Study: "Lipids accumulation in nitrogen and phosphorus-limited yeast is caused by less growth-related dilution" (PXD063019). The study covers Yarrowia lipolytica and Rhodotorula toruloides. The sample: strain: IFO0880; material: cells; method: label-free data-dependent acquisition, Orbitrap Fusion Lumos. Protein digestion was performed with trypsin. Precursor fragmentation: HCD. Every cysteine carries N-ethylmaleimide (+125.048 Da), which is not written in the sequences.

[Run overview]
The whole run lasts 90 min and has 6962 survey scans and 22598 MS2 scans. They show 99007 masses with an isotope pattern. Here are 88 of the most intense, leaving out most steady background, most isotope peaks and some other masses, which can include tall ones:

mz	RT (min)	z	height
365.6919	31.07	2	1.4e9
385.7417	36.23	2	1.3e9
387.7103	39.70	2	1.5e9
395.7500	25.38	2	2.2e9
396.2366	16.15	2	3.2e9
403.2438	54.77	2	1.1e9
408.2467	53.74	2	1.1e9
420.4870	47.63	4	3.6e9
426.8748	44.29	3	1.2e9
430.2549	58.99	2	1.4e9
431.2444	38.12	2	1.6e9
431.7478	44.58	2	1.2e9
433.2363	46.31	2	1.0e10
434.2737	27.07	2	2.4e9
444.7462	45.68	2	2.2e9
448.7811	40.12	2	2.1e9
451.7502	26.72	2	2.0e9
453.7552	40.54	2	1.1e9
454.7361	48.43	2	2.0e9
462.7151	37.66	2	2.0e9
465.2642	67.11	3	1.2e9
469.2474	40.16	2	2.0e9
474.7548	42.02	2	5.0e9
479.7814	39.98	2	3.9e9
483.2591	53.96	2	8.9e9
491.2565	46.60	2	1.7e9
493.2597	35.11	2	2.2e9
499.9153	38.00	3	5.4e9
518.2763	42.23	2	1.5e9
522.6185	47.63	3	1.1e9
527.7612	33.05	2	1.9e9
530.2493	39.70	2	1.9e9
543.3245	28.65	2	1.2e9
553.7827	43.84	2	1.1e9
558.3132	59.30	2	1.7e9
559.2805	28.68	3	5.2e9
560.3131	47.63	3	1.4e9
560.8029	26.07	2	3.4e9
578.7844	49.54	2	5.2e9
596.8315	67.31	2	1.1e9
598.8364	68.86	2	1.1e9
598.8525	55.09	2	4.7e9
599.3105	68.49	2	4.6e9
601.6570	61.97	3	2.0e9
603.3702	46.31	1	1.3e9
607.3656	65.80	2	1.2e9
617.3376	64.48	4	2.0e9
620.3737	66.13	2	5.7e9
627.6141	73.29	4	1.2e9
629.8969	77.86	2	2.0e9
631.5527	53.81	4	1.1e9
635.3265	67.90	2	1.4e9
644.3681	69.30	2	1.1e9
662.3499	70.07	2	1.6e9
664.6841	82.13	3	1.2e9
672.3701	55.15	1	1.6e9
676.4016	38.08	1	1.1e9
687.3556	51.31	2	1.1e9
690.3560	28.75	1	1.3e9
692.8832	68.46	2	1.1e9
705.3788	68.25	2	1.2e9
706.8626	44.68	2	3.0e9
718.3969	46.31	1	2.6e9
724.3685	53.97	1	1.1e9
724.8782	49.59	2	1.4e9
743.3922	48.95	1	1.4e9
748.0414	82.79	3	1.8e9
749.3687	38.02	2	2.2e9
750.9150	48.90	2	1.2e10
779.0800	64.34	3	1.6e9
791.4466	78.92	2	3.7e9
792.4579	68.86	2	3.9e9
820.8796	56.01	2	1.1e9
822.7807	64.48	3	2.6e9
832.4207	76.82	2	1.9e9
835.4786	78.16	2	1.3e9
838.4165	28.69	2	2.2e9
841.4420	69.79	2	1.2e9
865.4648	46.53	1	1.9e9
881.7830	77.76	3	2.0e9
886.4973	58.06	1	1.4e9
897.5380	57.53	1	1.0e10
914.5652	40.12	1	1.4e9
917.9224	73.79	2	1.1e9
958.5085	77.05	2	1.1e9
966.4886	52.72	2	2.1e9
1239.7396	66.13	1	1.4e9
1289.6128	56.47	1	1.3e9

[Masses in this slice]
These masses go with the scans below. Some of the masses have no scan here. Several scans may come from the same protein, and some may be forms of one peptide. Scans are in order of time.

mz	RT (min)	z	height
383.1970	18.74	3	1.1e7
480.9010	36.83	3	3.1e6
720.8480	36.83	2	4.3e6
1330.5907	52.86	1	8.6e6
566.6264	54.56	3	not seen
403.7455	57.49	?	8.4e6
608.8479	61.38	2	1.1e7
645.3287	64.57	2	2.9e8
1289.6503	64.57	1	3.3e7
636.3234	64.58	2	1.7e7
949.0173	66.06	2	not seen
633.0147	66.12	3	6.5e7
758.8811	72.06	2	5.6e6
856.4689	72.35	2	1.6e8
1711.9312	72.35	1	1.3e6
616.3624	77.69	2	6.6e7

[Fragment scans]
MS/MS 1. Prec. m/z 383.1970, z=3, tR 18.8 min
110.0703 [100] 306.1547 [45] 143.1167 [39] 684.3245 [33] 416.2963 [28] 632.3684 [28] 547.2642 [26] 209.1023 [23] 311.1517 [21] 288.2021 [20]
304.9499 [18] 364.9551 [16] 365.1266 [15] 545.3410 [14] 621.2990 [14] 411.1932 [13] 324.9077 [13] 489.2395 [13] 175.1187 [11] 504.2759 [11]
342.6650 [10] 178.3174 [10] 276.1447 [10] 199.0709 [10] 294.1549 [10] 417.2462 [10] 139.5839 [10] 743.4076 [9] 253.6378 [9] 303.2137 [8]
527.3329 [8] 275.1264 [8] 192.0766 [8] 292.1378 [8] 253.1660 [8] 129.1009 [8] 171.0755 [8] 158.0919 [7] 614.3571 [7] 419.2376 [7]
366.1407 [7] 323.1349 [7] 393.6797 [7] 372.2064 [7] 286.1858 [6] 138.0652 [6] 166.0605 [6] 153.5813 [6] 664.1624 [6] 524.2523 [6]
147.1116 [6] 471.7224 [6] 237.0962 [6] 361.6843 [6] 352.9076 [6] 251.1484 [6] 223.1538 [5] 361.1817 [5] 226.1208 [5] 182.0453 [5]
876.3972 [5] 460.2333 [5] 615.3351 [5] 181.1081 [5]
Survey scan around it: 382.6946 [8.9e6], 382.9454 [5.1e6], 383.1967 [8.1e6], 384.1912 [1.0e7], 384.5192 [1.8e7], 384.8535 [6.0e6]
Interpreted peaks: y1 (175.1187), y4 (460.2333), y5 (547.2642), y6 (684.3245), y6^2 (342.6650), y7^2 (411.1932), y9^2 (489.2395), y1-NH3 (158.0919), a2 (143.1167), internal GVH (294.1549), immonium H (110.0703)
Leading candidate: GIGVHHSGMPR (prob. 0.99)
Source protein: BY PROTMAP: gi|472583546|gb|EMS21179.1| DNA/RNA helicase, DEAD/DEAH box type [Rhodosporidium toruloides NP11] gi|647396907|emb|CDR39593.1| RHTO0S04e06854g1_1 [Rhodosporidium toruloides] (FGENESH: predicted gene_1.276, A0A0K3C7H4)

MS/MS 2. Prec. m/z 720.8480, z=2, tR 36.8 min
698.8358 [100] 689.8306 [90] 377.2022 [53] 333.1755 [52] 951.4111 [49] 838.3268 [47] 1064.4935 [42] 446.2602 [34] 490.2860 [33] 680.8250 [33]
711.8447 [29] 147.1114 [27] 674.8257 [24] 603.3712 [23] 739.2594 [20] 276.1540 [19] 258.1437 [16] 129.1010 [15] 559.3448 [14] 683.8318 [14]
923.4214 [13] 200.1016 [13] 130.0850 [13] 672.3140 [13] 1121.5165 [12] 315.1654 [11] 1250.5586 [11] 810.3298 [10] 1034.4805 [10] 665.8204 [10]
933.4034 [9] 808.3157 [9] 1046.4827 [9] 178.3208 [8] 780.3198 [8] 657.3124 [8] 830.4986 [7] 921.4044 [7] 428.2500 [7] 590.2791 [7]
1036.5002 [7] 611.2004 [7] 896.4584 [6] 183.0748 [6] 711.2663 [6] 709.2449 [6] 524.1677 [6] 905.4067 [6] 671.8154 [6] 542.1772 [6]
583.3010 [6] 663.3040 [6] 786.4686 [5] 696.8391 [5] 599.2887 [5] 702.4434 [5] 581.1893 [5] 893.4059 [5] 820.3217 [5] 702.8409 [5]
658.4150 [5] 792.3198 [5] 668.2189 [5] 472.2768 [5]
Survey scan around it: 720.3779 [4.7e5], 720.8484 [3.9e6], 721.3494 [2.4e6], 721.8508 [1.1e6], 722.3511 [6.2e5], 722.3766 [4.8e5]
Interpreted peaks: y1 (147.1114), y2 (276.1540), y3 (377.2022), y4 (490.2860), y5 (603.3712), y6 (702.4434), y8 (830.4986), b2 (200.1016), b5 (524.1677), b6 (611.2004), b7 (668.2189), b8 (739.2594), b9 (838.3268), b10 (951.4111), b11 (1064.4935), y1-H2O (129.1010), y1-NH3 (130.0850), y2-H2O (258.1437), y4-H2O (472.2768), b2-NH3 (183.0748), b9-H2O (820.3217), b10-H2O (933.4034), b11-H2O (1046.4827), a8 (711.2663), a9 (810.3298), a10 (923.4214), a11 (1036.5002), precursor-H2O^2 (711.8447), internal SGAV (315.1654)
Leading candidate: AQQDGSGAVIITEK with an aluminium ion in place of three protons (+23.958 Da); the site is not settled (prob. 0.90)
Source protein: BY PROTMAP: gi|472583546|gb|EMS21179.1| DNA/RNA helicase, DEAD/DEAH box type [Rhodosporidium toruloides NP11] gi|647396907|emb|CDR39593.1| RHTO0S04e06854g1_1 [Rhodosporidium toruloides] (FGENESH: predicted gene_1.276, A0A0K3C7H4)

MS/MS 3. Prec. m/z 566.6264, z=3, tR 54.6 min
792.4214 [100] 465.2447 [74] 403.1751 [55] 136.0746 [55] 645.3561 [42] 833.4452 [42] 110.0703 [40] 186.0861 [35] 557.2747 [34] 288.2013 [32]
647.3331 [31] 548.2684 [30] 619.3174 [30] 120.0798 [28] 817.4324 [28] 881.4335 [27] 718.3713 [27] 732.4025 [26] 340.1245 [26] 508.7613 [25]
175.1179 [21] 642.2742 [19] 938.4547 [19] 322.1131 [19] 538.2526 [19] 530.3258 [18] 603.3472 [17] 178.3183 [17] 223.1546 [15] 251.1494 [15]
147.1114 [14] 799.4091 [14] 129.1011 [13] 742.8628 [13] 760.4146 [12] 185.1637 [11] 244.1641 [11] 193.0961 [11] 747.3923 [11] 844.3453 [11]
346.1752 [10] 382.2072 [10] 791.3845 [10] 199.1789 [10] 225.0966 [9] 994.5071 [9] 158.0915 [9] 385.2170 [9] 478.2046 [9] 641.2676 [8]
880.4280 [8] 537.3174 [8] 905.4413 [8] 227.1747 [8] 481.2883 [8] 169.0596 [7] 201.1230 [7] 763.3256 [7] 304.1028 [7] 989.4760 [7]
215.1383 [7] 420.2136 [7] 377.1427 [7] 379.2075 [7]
Interpreted peaks: y1 (147.1114), y6 (603.3472), y7 (718.3713), y8 (881.4335), y9 (938.4547), b4 (548.2684), b5 (647.3331), b6 (760.4146), b7 (817.4324), y1-H2O (129.1011), immonium Y (136.0746)
Leading candidate: RPMYVLGYDGGLQTK (prob. 0.99)
Source protein: BY PROTMAP: gi|472583546|gb|EMS21179.1| DNA/RNA helicase, DEAD/DEAH box type [Rhodosporidium toruloides NP11] gi|647396907|emb|CDR39593.1| RHTO0S04e06854g1_1 [Rhodosporidium toruloides] (FGENESH: predicted gene_1.276, A0A0K3C7H4)

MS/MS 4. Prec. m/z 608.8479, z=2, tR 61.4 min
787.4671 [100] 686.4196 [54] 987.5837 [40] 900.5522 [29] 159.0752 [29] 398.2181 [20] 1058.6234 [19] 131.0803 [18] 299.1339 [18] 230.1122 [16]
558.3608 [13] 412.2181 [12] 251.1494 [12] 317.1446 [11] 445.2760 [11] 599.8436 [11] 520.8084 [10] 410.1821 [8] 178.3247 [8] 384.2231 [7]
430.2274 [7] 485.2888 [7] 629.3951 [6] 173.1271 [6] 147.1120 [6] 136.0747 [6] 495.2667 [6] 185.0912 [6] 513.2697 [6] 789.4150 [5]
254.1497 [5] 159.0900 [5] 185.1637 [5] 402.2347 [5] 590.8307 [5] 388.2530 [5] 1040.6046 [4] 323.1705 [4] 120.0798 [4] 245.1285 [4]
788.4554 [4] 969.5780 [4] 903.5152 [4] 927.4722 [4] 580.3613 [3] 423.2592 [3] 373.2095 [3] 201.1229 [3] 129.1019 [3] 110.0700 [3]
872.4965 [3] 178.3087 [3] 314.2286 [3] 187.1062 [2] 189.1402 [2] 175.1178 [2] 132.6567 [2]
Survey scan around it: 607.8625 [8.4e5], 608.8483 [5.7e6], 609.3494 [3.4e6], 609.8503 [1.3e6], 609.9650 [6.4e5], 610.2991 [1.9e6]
Interpreted peaks: y1 (147.1120), y4 (388.2530), y5 (445.2760), y6 (558.3608), y7 (629.3951), y8 (686.4196), y9 (787.4671), y10 (900.5522), y11 (987.5837), y12 (1058.6234), b2 (159.0752), b3 (230.1122), b4 (317.1446), b5 (430.2274), y1-H2O (129.1019), y11-H2O (969.5780), y11-H2O^2 (485.2888), y12-H2O (1040.6046), y12-H2O^2 (520.8084), b4-H2O (299.1339), b5-H2O (412.2181), b6-H2O (513.2697), a2 (131.0803), a5 (402.2347), precursor-H2O^2 (599.8436), internal SL-CO (173.1271), internal SL (201.1229), internal ASLT (373.2095)
Leading candidate: SAASLTGALGGALK (prob. 0.99)
Source protein: BY PROTMAP: gi|472583546|gb|EMS21179.1| DNA/RNA helicase, DEAD/DEAH box type [Rhodosporidium toruloides NP11] gi|647396907|emb|CDR39593.1| RHTO0S04e06854g1_1 [Rhodosporidium toruloides] (FGENESH: predicted gene_1.276, A0A0K3C7H4)

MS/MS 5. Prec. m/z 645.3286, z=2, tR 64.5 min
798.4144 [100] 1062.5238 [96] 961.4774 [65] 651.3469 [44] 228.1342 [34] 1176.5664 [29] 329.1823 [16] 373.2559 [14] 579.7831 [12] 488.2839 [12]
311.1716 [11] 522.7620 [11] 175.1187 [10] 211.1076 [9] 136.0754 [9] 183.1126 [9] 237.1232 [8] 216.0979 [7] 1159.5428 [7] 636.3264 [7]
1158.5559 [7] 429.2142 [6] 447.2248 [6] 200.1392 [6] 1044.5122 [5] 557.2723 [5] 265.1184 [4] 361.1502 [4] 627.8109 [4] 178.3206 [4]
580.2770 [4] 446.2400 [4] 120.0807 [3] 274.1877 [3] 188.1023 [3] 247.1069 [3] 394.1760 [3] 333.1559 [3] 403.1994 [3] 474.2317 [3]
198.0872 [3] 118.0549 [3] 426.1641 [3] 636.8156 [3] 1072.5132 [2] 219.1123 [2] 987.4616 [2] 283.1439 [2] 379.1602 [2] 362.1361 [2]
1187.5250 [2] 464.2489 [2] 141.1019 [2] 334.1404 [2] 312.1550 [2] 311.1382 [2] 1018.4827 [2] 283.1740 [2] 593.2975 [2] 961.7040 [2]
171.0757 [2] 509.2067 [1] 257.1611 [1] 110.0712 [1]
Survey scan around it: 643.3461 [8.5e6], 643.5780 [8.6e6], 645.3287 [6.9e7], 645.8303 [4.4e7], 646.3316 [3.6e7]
Interpreted peaks: y1 (175.1187), y2 (274.1877), y3 (373.2559), y4 (488.2839), y5 (651.3469), y6 (798.4144), y7 (961.4774), y8 (1062.5238), y9 (1176.5664), b2 (228.1342), b3 (329.1823), y2-NH3 (257.1611), y8-H2O (1044.5122), y8-H2O^2 (522.7620), y9-H2O (1158.5559), y9-NH3 (1159.5428), y9-H2O^2 (579.7831), y9-NH3^2 (580.2770), b2-NH3 (211.1076), b3-H2O (311.1716), b3-NH3 (312.1550), b4-H2O (474.2317), a2 (200.1392), precursor-H2O^2 (636.3264), precursor-NH3^2 (636.8156), internal NT-CO (188.1023), internal NT-H2O (198.0872), internal NT (216.0979), internal TY-CO (237.1232), internal TY-H2O (247.1069), internal TY (265.1184), internal YF-CO (283.1439), internal YF (311.1382), internal NTY-H2O (361.1502), internal NTY (379.1602), internal FYD (426.1641), immonium F (120.0807), immonium Y (136.0754)
Leading candidate: INTYFYDVVR (prob. 0.99)
Source protein: BY PROTMAP: gi|472583546|gb|EMS21179.1| DNA/RNA helicase, DEAD/DEAH box type [Rhodosporidium toruloides NP11] gi|647396907|emb|CDR39593.1| RHTO0S04e06854g1_1 [Rhodosporidium toruloides] (FGENESH: predicted gene_1.276, A0A0K3C7H4)

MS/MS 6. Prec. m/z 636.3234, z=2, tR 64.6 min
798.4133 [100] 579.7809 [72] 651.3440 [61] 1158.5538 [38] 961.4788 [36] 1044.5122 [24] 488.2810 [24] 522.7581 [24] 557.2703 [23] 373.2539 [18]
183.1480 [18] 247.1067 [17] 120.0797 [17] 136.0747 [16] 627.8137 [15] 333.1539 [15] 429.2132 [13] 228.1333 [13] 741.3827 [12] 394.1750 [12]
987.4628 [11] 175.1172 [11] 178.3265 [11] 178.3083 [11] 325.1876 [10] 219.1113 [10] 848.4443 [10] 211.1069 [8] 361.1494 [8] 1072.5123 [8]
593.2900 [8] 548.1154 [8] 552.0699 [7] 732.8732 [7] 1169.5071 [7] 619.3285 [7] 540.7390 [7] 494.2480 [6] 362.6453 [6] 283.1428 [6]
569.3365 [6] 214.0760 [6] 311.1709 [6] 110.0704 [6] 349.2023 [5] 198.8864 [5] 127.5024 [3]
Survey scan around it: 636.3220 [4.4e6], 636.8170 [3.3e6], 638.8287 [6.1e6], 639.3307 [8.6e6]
Compared with scan 5, this peptide measures about 18.01 Da lighter. Recurring here: that scan's b2, y1, y3, y4, y5, y6 and y7. Shifted by that mass: scan 5's b3 to 311.1709, y8 to 1044.5122, y9 to 1158.5538.
Interpreted peaks: y1 (175.1172), y3 (373.2539), y4 (488.2810), y5 (651.3440), y6 (798.4133), y7 (961.4788), y8 (1044.5122), y8^2 (522.7581), y9 (1158.5538), y9^2 (579.7809), b2 (228.1333), b3 (311.1709), b2-NH3 (211.1069), precursor-NH3^2 (627.8137), internal T[-18.0106]Y-CO (219.1113), internal T[-18.0106]Y (247.1067), internal NT[-18.0106]Y (361.1494), internal T[-18.0106]YF (394.1750), immonium F (120.0797), immonium Y (136.0747)
Leading candidate: INT[-18.0106]YFYDVVR (prob. 0.90)
Source protein: BY PROTMAP: gi|472583546|gb|EMS21179.1| DNA/RNA helicase, DEAD/DEAH box type [Rhodosporidium toruloides NP11] gi|647396907|emb|CDR39593.1| RHTO0S04e06854g1_1 [Rhodosporidium toruloides] (FGENESH: predicted gene_1.276, A0A0K3C7H4)

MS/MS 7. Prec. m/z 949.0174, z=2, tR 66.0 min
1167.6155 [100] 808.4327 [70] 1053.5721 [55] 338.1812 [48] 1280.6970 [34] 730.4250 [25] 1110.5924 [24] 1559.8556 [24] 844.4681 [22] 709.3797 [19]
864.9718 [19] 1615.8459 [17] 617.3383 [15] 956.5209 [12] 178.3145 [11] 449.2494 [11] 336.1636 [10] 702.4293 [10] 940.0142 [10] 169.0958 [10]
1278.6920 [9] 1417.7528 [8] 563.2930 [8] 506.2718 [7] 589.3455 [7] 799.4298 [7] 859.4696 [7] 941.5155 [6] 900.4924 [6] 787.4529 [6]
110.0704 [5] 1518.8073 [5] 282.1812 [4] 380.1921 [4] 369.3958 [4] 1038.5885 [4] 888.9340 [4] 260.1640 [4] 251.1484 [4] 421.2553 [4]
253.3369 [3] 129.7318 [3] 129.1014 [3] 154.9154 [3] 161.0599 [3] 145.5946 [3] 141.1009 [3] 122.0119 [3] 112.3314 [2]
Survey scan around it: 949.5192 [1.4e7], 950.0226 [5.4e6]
Interpreted peaks: y2 (338.1812), y7 (859.4696), y8 (956.5209), y9 (1053.5721), y10 (1110.5924), y11 (1167.6155), y12 (1280.6970), y13 (1417.7528), y13^2 (709.3797), y14 (1518.8073), y15 (1615.8459), y15^2 (808.4327), y16^2 (864.9718), y17^2 (900.4924), b2 (169.0958), b3 (282.1812), b6 (617.3383), b7 (730.4250), b8 (787.4529), b9 (844.4681), b10 (941.5155), b16 (1559.8556), y15-H2O^2 (799.4298), a2 (141.1009), a6 (589.3455), a7 (702.4293), precursor-H2O^2 (940.0142), internal HL (251.1484), internal PTH (336.1636), internal LPTH (449.2494), internal PTHLG (506.2718), internal PTHLGG (563.2930), immonium H (110.0704)
Leading candidate: PALPTHLGGPPPPVLDYR (prob. 0.99)
Source protein: BY PROTMAP: gi|472583546|gb|EMS21179.1| DNA/RNA helicase, DEAD/DEAH box type [Rhodosporidium toruloides NP11] gi|647396907|emb|CDR39593.1| RHTO0S04e06854g1_1 [Rhodosporidium toruloides] (FGENESH: predicted gene_1.276, A0A0K3C7H4)

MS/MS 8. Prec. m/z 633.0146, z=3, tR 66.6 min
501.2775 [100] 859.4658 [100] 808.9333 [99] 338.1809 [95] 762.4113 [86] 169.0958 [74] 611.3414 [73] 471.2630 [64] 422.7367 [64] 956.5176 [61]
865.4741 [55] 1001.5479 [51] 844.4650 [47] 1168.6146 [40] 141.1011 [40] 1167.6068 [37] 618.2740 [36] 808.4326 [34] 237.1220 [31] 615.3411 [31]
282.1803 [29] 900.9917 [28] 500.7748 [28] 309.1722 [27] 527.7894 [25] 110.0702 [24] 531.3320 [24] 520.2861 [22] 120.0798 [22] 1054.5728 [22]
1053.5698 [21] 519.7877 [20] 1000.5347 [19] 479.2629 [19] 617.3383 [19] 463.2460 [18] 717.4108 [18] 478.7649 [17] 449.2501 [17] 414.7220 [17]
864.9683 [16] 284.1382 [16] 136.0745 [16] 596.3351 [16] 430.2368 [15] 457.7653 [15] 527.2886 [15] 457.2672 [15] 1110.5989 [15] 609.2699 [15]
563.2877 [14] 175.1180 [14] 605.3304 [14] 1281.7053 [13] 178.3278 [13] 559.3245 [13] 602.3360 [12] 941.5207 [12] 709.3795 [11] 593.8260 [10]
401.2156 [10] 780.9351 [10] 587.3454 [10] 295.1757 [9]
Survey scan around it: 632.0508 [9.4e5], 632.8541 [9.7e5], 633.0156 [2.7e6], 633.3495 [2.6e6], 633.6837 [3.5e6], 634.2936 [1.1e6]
The same neutral mass as scan 7, at another charge. Shared peaks include scan 7's y7, y8, y9, y10, y11, y13^2, y15^2 and y16^2.
Interpreted peaks: y1 (175.1180), y2 (338.1809), y6 (762.4113), y7 (859.4658), y7^2 (430.2368), y8 (956.5176), y8^2 (478.7649), y9 (1053.5698), y9^2 (527.2886), y10 (1110.5989), y11 (1167.6068), y13^2 (709.3795), y15^2 (808.4326), y16^2 (864.9683), b2 (169.0958), b3 (282.1803), b6 (617.3383), b6^2 (309.1722), b9 (844.4650), b9^2 (422.7367), b10 (941.5207), b10^2 (471.2630), b11^2 (519.7877), a2 (141.1011), internal LPTH (449.2501), internal PTHLGG (563.2877), immonium H (110.0702), immonium Y (136.0745), y8^2 iso1 (479.2629), b11^2 iso1 (520.2861), y9 iso1 (1054.5728), y11 iso1 (1168.6146)
Leading candidate: PALPTHLGGPPPPVLDYR (prob. 0.99)
Source protein: BY PROTMAP: gi|472583546|gb|EMS21179.1| DNA/RNA helicase, DEAD/DEAH box type [Rhodosporidium toruloides NP11] gi|647396907|emb|CDR39593.1| RHTO0S04e06854g1_1 [Rhodosporidium toruloides] (FGENESH: predicted gene_1.276, A0A0K3C7H4)

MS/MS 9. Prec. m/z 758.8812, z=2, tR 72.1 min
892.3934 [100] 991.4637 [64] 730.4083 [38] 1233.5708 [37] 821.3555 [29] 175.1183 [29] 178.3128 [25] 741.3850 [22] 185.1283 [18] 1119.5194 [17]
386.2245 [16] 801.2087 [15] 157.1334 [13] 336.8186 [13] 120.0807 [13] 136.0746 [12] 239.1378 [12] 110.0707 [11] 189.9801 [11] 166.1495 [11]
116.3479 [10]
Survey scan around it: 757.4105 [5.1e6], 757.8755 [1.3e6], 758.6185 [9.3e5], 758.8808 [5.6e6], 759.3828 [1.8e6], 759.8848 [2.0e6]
Interpreted peaks: y1 (175.1183), y6 (821.3555), y7 (892.3934), y8 (991.4637), y9 (1119.5194), y10 (1233.5708), b2 (185.1283), a2 (157.1334), immonium F (120.0807)
Leading candidate: ALVNQVAAECFAR (prob. 0.99)
Source protein: BY PROTMAP: gi|472583546|gb|EMS21179.1| DNA/RNA helicase, DEAD/DEAH box type [Rhodosporidium toruloides NP11] gi|647396907|emb|CDR39593.1| RHTO0S04e06854g1_1 [Rhodosporidium toruloides] (FGENESH: predicted gene_1.276, A0A0K3C7H4)

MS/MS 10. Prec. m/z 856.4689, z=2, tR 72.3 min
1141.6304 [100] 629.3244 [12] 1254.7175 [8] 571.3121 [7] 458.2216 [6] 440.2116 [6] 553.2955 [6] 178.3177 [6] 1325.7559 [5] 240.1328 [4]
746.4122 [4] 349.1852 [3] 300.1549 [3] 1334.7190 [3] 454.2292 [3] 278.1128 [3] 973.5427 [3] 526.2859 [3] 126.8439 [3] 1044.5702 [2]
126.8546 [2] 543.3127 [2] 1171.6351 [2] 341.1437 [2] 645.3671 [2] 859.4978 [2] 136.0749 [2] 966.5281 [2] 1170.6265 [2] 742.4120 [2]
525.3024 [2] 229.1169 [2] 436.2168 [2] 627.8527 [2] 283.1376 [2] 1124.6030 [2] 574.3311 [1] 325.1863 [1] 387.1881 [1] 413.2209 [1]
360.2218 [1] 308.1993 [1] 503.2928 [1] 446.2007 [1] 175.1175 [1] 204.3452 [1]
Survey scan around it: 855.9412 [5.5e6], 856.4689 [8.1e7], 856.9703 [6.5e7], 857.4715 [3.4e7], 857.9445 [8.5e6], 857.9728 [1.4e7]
Interpreted peaks: y1 (175.1175), y5 (503.2928), y6 (574.3311), y7 (645.3671), y8 (746.4122), y9 (859.4978), y10 (973.5427), y11 (1044.5702), y12 (1141.6304), y13 (1254.7175), y13^2 (627.8527), y14 (1325.7559), b4 (387.1881), b5 (458.2216), b6 (571.3121), b10 (966.5281), y12-NH3 (1124.6030), b3-H2O (240.1328), b5-H2O (440.2116), b6-H2O (553.2955), a6 (543.3127), internal VE (229.1169), internal PAN (283.1376), internal VEA (300.1549)
Leading candidate: GTVEALPANITAAVSAAR (prob. 0.99)
Source protein: BY PROTMAP: gi|472583546|gb|EMS21179.1| DNA/RNA helicase, DEAD/DEAH box type [Rhodosporidium toruloides NP11] gi|647396907|emb|CDR39593.1| RHTO0S04e06854g1_1 [Rhodosporidium toruloides] (FGENESH: predicted gene_1.276, A0A0K3C7H4)

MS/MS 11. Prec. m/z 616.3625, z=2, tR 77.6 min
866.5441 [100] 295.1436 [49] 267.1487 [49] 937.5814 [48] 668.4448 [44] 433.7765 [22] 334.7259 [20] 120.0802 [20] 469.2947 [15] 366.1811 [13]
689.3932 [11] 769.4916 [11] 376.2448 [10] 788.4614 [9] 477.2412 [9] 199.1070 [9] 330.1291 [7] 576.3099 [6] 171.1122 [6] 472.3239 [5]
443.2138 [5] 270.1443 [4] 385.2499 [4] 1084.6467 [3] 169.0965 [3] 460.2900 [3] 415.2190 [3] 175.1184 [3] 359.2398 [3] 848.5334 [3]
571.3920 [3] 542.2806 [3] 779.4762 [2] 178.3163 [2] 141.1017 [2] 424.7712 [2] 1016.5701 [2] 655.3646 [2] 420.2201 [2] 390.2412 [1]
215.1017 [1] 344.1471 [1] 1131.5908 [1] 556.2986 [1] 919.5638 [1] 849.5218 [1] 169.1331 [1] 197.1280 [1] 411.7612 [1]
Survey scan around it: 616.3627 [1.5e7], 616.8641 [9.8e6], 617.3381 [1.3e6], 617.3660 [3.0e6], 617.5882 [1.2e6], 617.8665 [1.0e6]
Interpreted peaks: y1 (175.1184), y3 (359.2398), y4 (472.3239), y5 (571.3920), y6 (668.4448), y6^2 (334.7259), y7 (769.4916), y7^2 (385.2499), y8 (866.5441), y8^2 (433.7765), y9 (937.5814), y9^2 (469.2947), y10 (1084.6467), b2 (295.1436), b3 (366.1811), y7-H2O^2 (376.2448), y8-H2O (848.5334), y8-NH3 (849.5218), y8-H2O^2 (424.7712), y9-H2O (919.5638), y9-H2O^2 (460.2900), a2 (267.1487), internal AP-CO (141.1017), internal AP (169.0965), internal PV-CO (169.1331), internal PT-CO (171.1122), internal PV (197.1280), internal PT (199.1070), internal APT (270.1443), immonium F (120.0802)
Leading candidate: FFAPTPVIAIR (prob. 0.99)
Source protein: BY PROTMAP: gi|472583546|gb|EMS21179.1| DNA/RNA helicase, DEAD/DEAH box type [Rhodosporidium toruloides NP11] gi|647396907|emb|CDR39593.1| RHTO0S04e06854g1_1 [Rhodosporidium toruloides] (FGENESH: predicted gene_1.276, A0A0K3C7H4)

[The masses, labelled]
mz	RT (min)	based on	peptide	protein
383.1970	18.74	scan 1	GIGVHHSGMPR	BY PROTMAP: gi|472583546|gb|EMS21179.1| DNA/RNA helicase, DEAD/DEAH box type [Rhodosporidium toruloides NP11] gi|647396907|emb|CDR39593.1| RHTO0S04e06854g1_1 [Rhodosporidium toruloides] (A0A0K3C7H4)
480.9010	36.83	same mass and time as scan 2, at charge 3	AQQDGSGAVIITEK + an aluminium ion in place of three protons (+23.958 Da) (site open)	BY PROTMAP: gi|472583546|gb|EMS21179.1| DNA/RNA helicase, DEAD/DEAH box type [Rhodosporidium toruloides NP11] gi|647396907|emb|CDR39593.1| RHTO0S04e06854g1_1 [Rhodosporidium toruloides] (A0A0K3C7H4)
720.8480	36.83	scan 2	AQQDGSGAVIITEK with an aluminium ion in place of three protons (+23.958 Da) (unlocalised)	BY PROTMAP: gi|472583546|gb|EMS21179.1| DNA/RNA helicase, DEAD/DEAH box type [Rhodosporidium toruloides NP11] gi|647396907|emb|CDR39593.1| RHTO0S04e06854g1_1 [Rhodosporidium toruloides] (A0A0K3C7H4)
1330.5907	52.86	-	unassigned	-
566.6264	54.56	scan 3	RPMYVLGYDGGLQTK	BY PROTMAP: gi|472583546|gb|EMS21179.1| DNA/RNA helicase, DEAD/DEAH box type [Rhodosporidium toruloides NP11] gi|647396907|emb|CDR39593.1| RHTO0S04e06854g1_1 [Rhodosporidium toruloides] (A0A0K3C7H4)
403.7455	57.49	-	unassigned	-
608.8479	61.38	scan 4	SAASLTGALGGALK	BY PROTMAP: gi|472583546|gb|EMS21179.1| DNA/RNA helicase, DEAD/DEAH box type [Rhodosporidium toruloides NP11] gi|647396907|emb|CDR39593.1| RHTO0S04e06854g1_1 [Rhodosporidium toruloides] (A0A0K3C7H4)
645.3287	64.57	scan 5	INTYFYDVVR	BY PROTMAP: gi|472583546|gb|EMS21179.1| DNA/RNA helicase, DEAD/DEAH box type [Rhodosporidium toruloides NP11] gi|647396907|emb|CDR39593.1| RHTO0S04e06854g1_1 [Rhodosporidium toruloides] (A0A0K3C7H4)
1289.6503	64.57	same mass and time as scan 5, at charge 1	INTYFYDVVR	BY PROTMAP: gi|472583546|gb|EMS21179.1| DNA/RNA helicase, DEAD/DEAH box type [Rhodosporidium toruloides NP11] gi|647396907|emb|CDR39593.1| RHTO0S04e06854g1_1 [Rhodosporidium toruloides] (A0A0K3C7H4)
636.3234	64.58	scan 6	INT[-18.0106]YFYDVVR	BY PROTMAP: gi|472583546|gb|EMS21179.1| DNA/RNA helicase, DEAD/DEAH box type [Rhodosporidium toruloides NP11] gi|647396907|emb|CDR39593.1| RHTO0S04e06854g1_1 [Rhodosporidium toruloides] (A0A0K3C7H4)
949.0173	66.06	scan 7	PALPTHLGGPPPPVLDYR	BY PROTMAP: gi|472583546|gb|EMS21179.1| DNA/RNA helicase, DEAD/DEAH box type [Rhodosporidium toruloides NP11] gi|647396907|emb|CDR39593.1| RHTO0S04e06854g1_1 [Rhodosporidium toruloides] (A0A0K3C7H4)
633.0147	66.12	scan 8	PALPTHLGGPPPPVLDYR	BY PROTMAP: gi|472583546|gb|EMS21179.1| DNA/RNA helicase, DEAD/DEAH box type [Rhodosporidium toruloides NP11] gi|647396907|emb|CDR39593.1| RHTO0S04e06854g1_1 [Rhodosporidium toruloides] (A0A0K3C7H4)
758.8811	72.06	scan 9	ALVNQVAAECFAR	BY PROTMAP: gi|472583546|gb|EMS21179.1| DNA/RNA helicase, DEAD/DEAH box type [Rhodosporidium toruloides NP11] gi|647396907|emb|CDR39593.1| RHTO0S04e06854g1_1 [Rhodosporidium toruloides] (A0A0K3C7H4)
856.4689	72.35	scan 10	GTVEALPANITAAVSAAR	BY PROTMAP: gi|472583546|gb|EMS21179.1| DNA/RNA helicase, DEAD/DEAH box type [Rhodosporidium toruloides NP11] gi|647396907|emb|CDR39593.1| RHTO0S04e06854g1_1 [Rhodosporidium toruloides] (A0A0K3C7H4)
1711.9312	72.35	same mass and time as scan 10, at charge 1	GTVEALPANITAAVSAAR	BY PROTMAP: gi|472583546|gb|EMS21179.1| DNA/RNA helicase, DEAD/DEAH box type [Rhodosporidium toruloides NP11] gi|647396907|emb|CDR39593.1| RHTO0S04e06854g1_1 [Rhodosporidium toruloides] (A0A0K3C7H4)
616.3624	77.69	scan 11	FFAPTPVIAIR	BY PROTMAP: gi|472583546|gb|EMS21179.1| DNA/RNA helicase, DEAD/DEAH box type [Rhodosporidium toruloides NP11] gi|647396907|emb|CDR39593.1| RHTO0S04e06854g1_1 [Rhodosporidium toruloides] (A0A0K3C7H4)

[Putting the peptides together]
- Scans 1, 2, 3, 4, 5, 6, 7, 8, 9, 10 and 11: 9 peptides of BY PROTMAP: gi|472583546|gb|EMS21179.1| DNA/RNA helicase, DEAD/DEAH box type [Rhodosporidium toruloides NP11] gi|647396907|emb|CDR39593.1| RHTO0S04e06854g1_1 [Rhodosporidium toruloides] (FGENESH: predicted gene_1.276, A0A0K3C7H4). These scans cover residues 160-174, 213-240, 475-492, 511-524, 702-715, 907-919, 1122-1132 and 1335-1345 of its 1831 residues.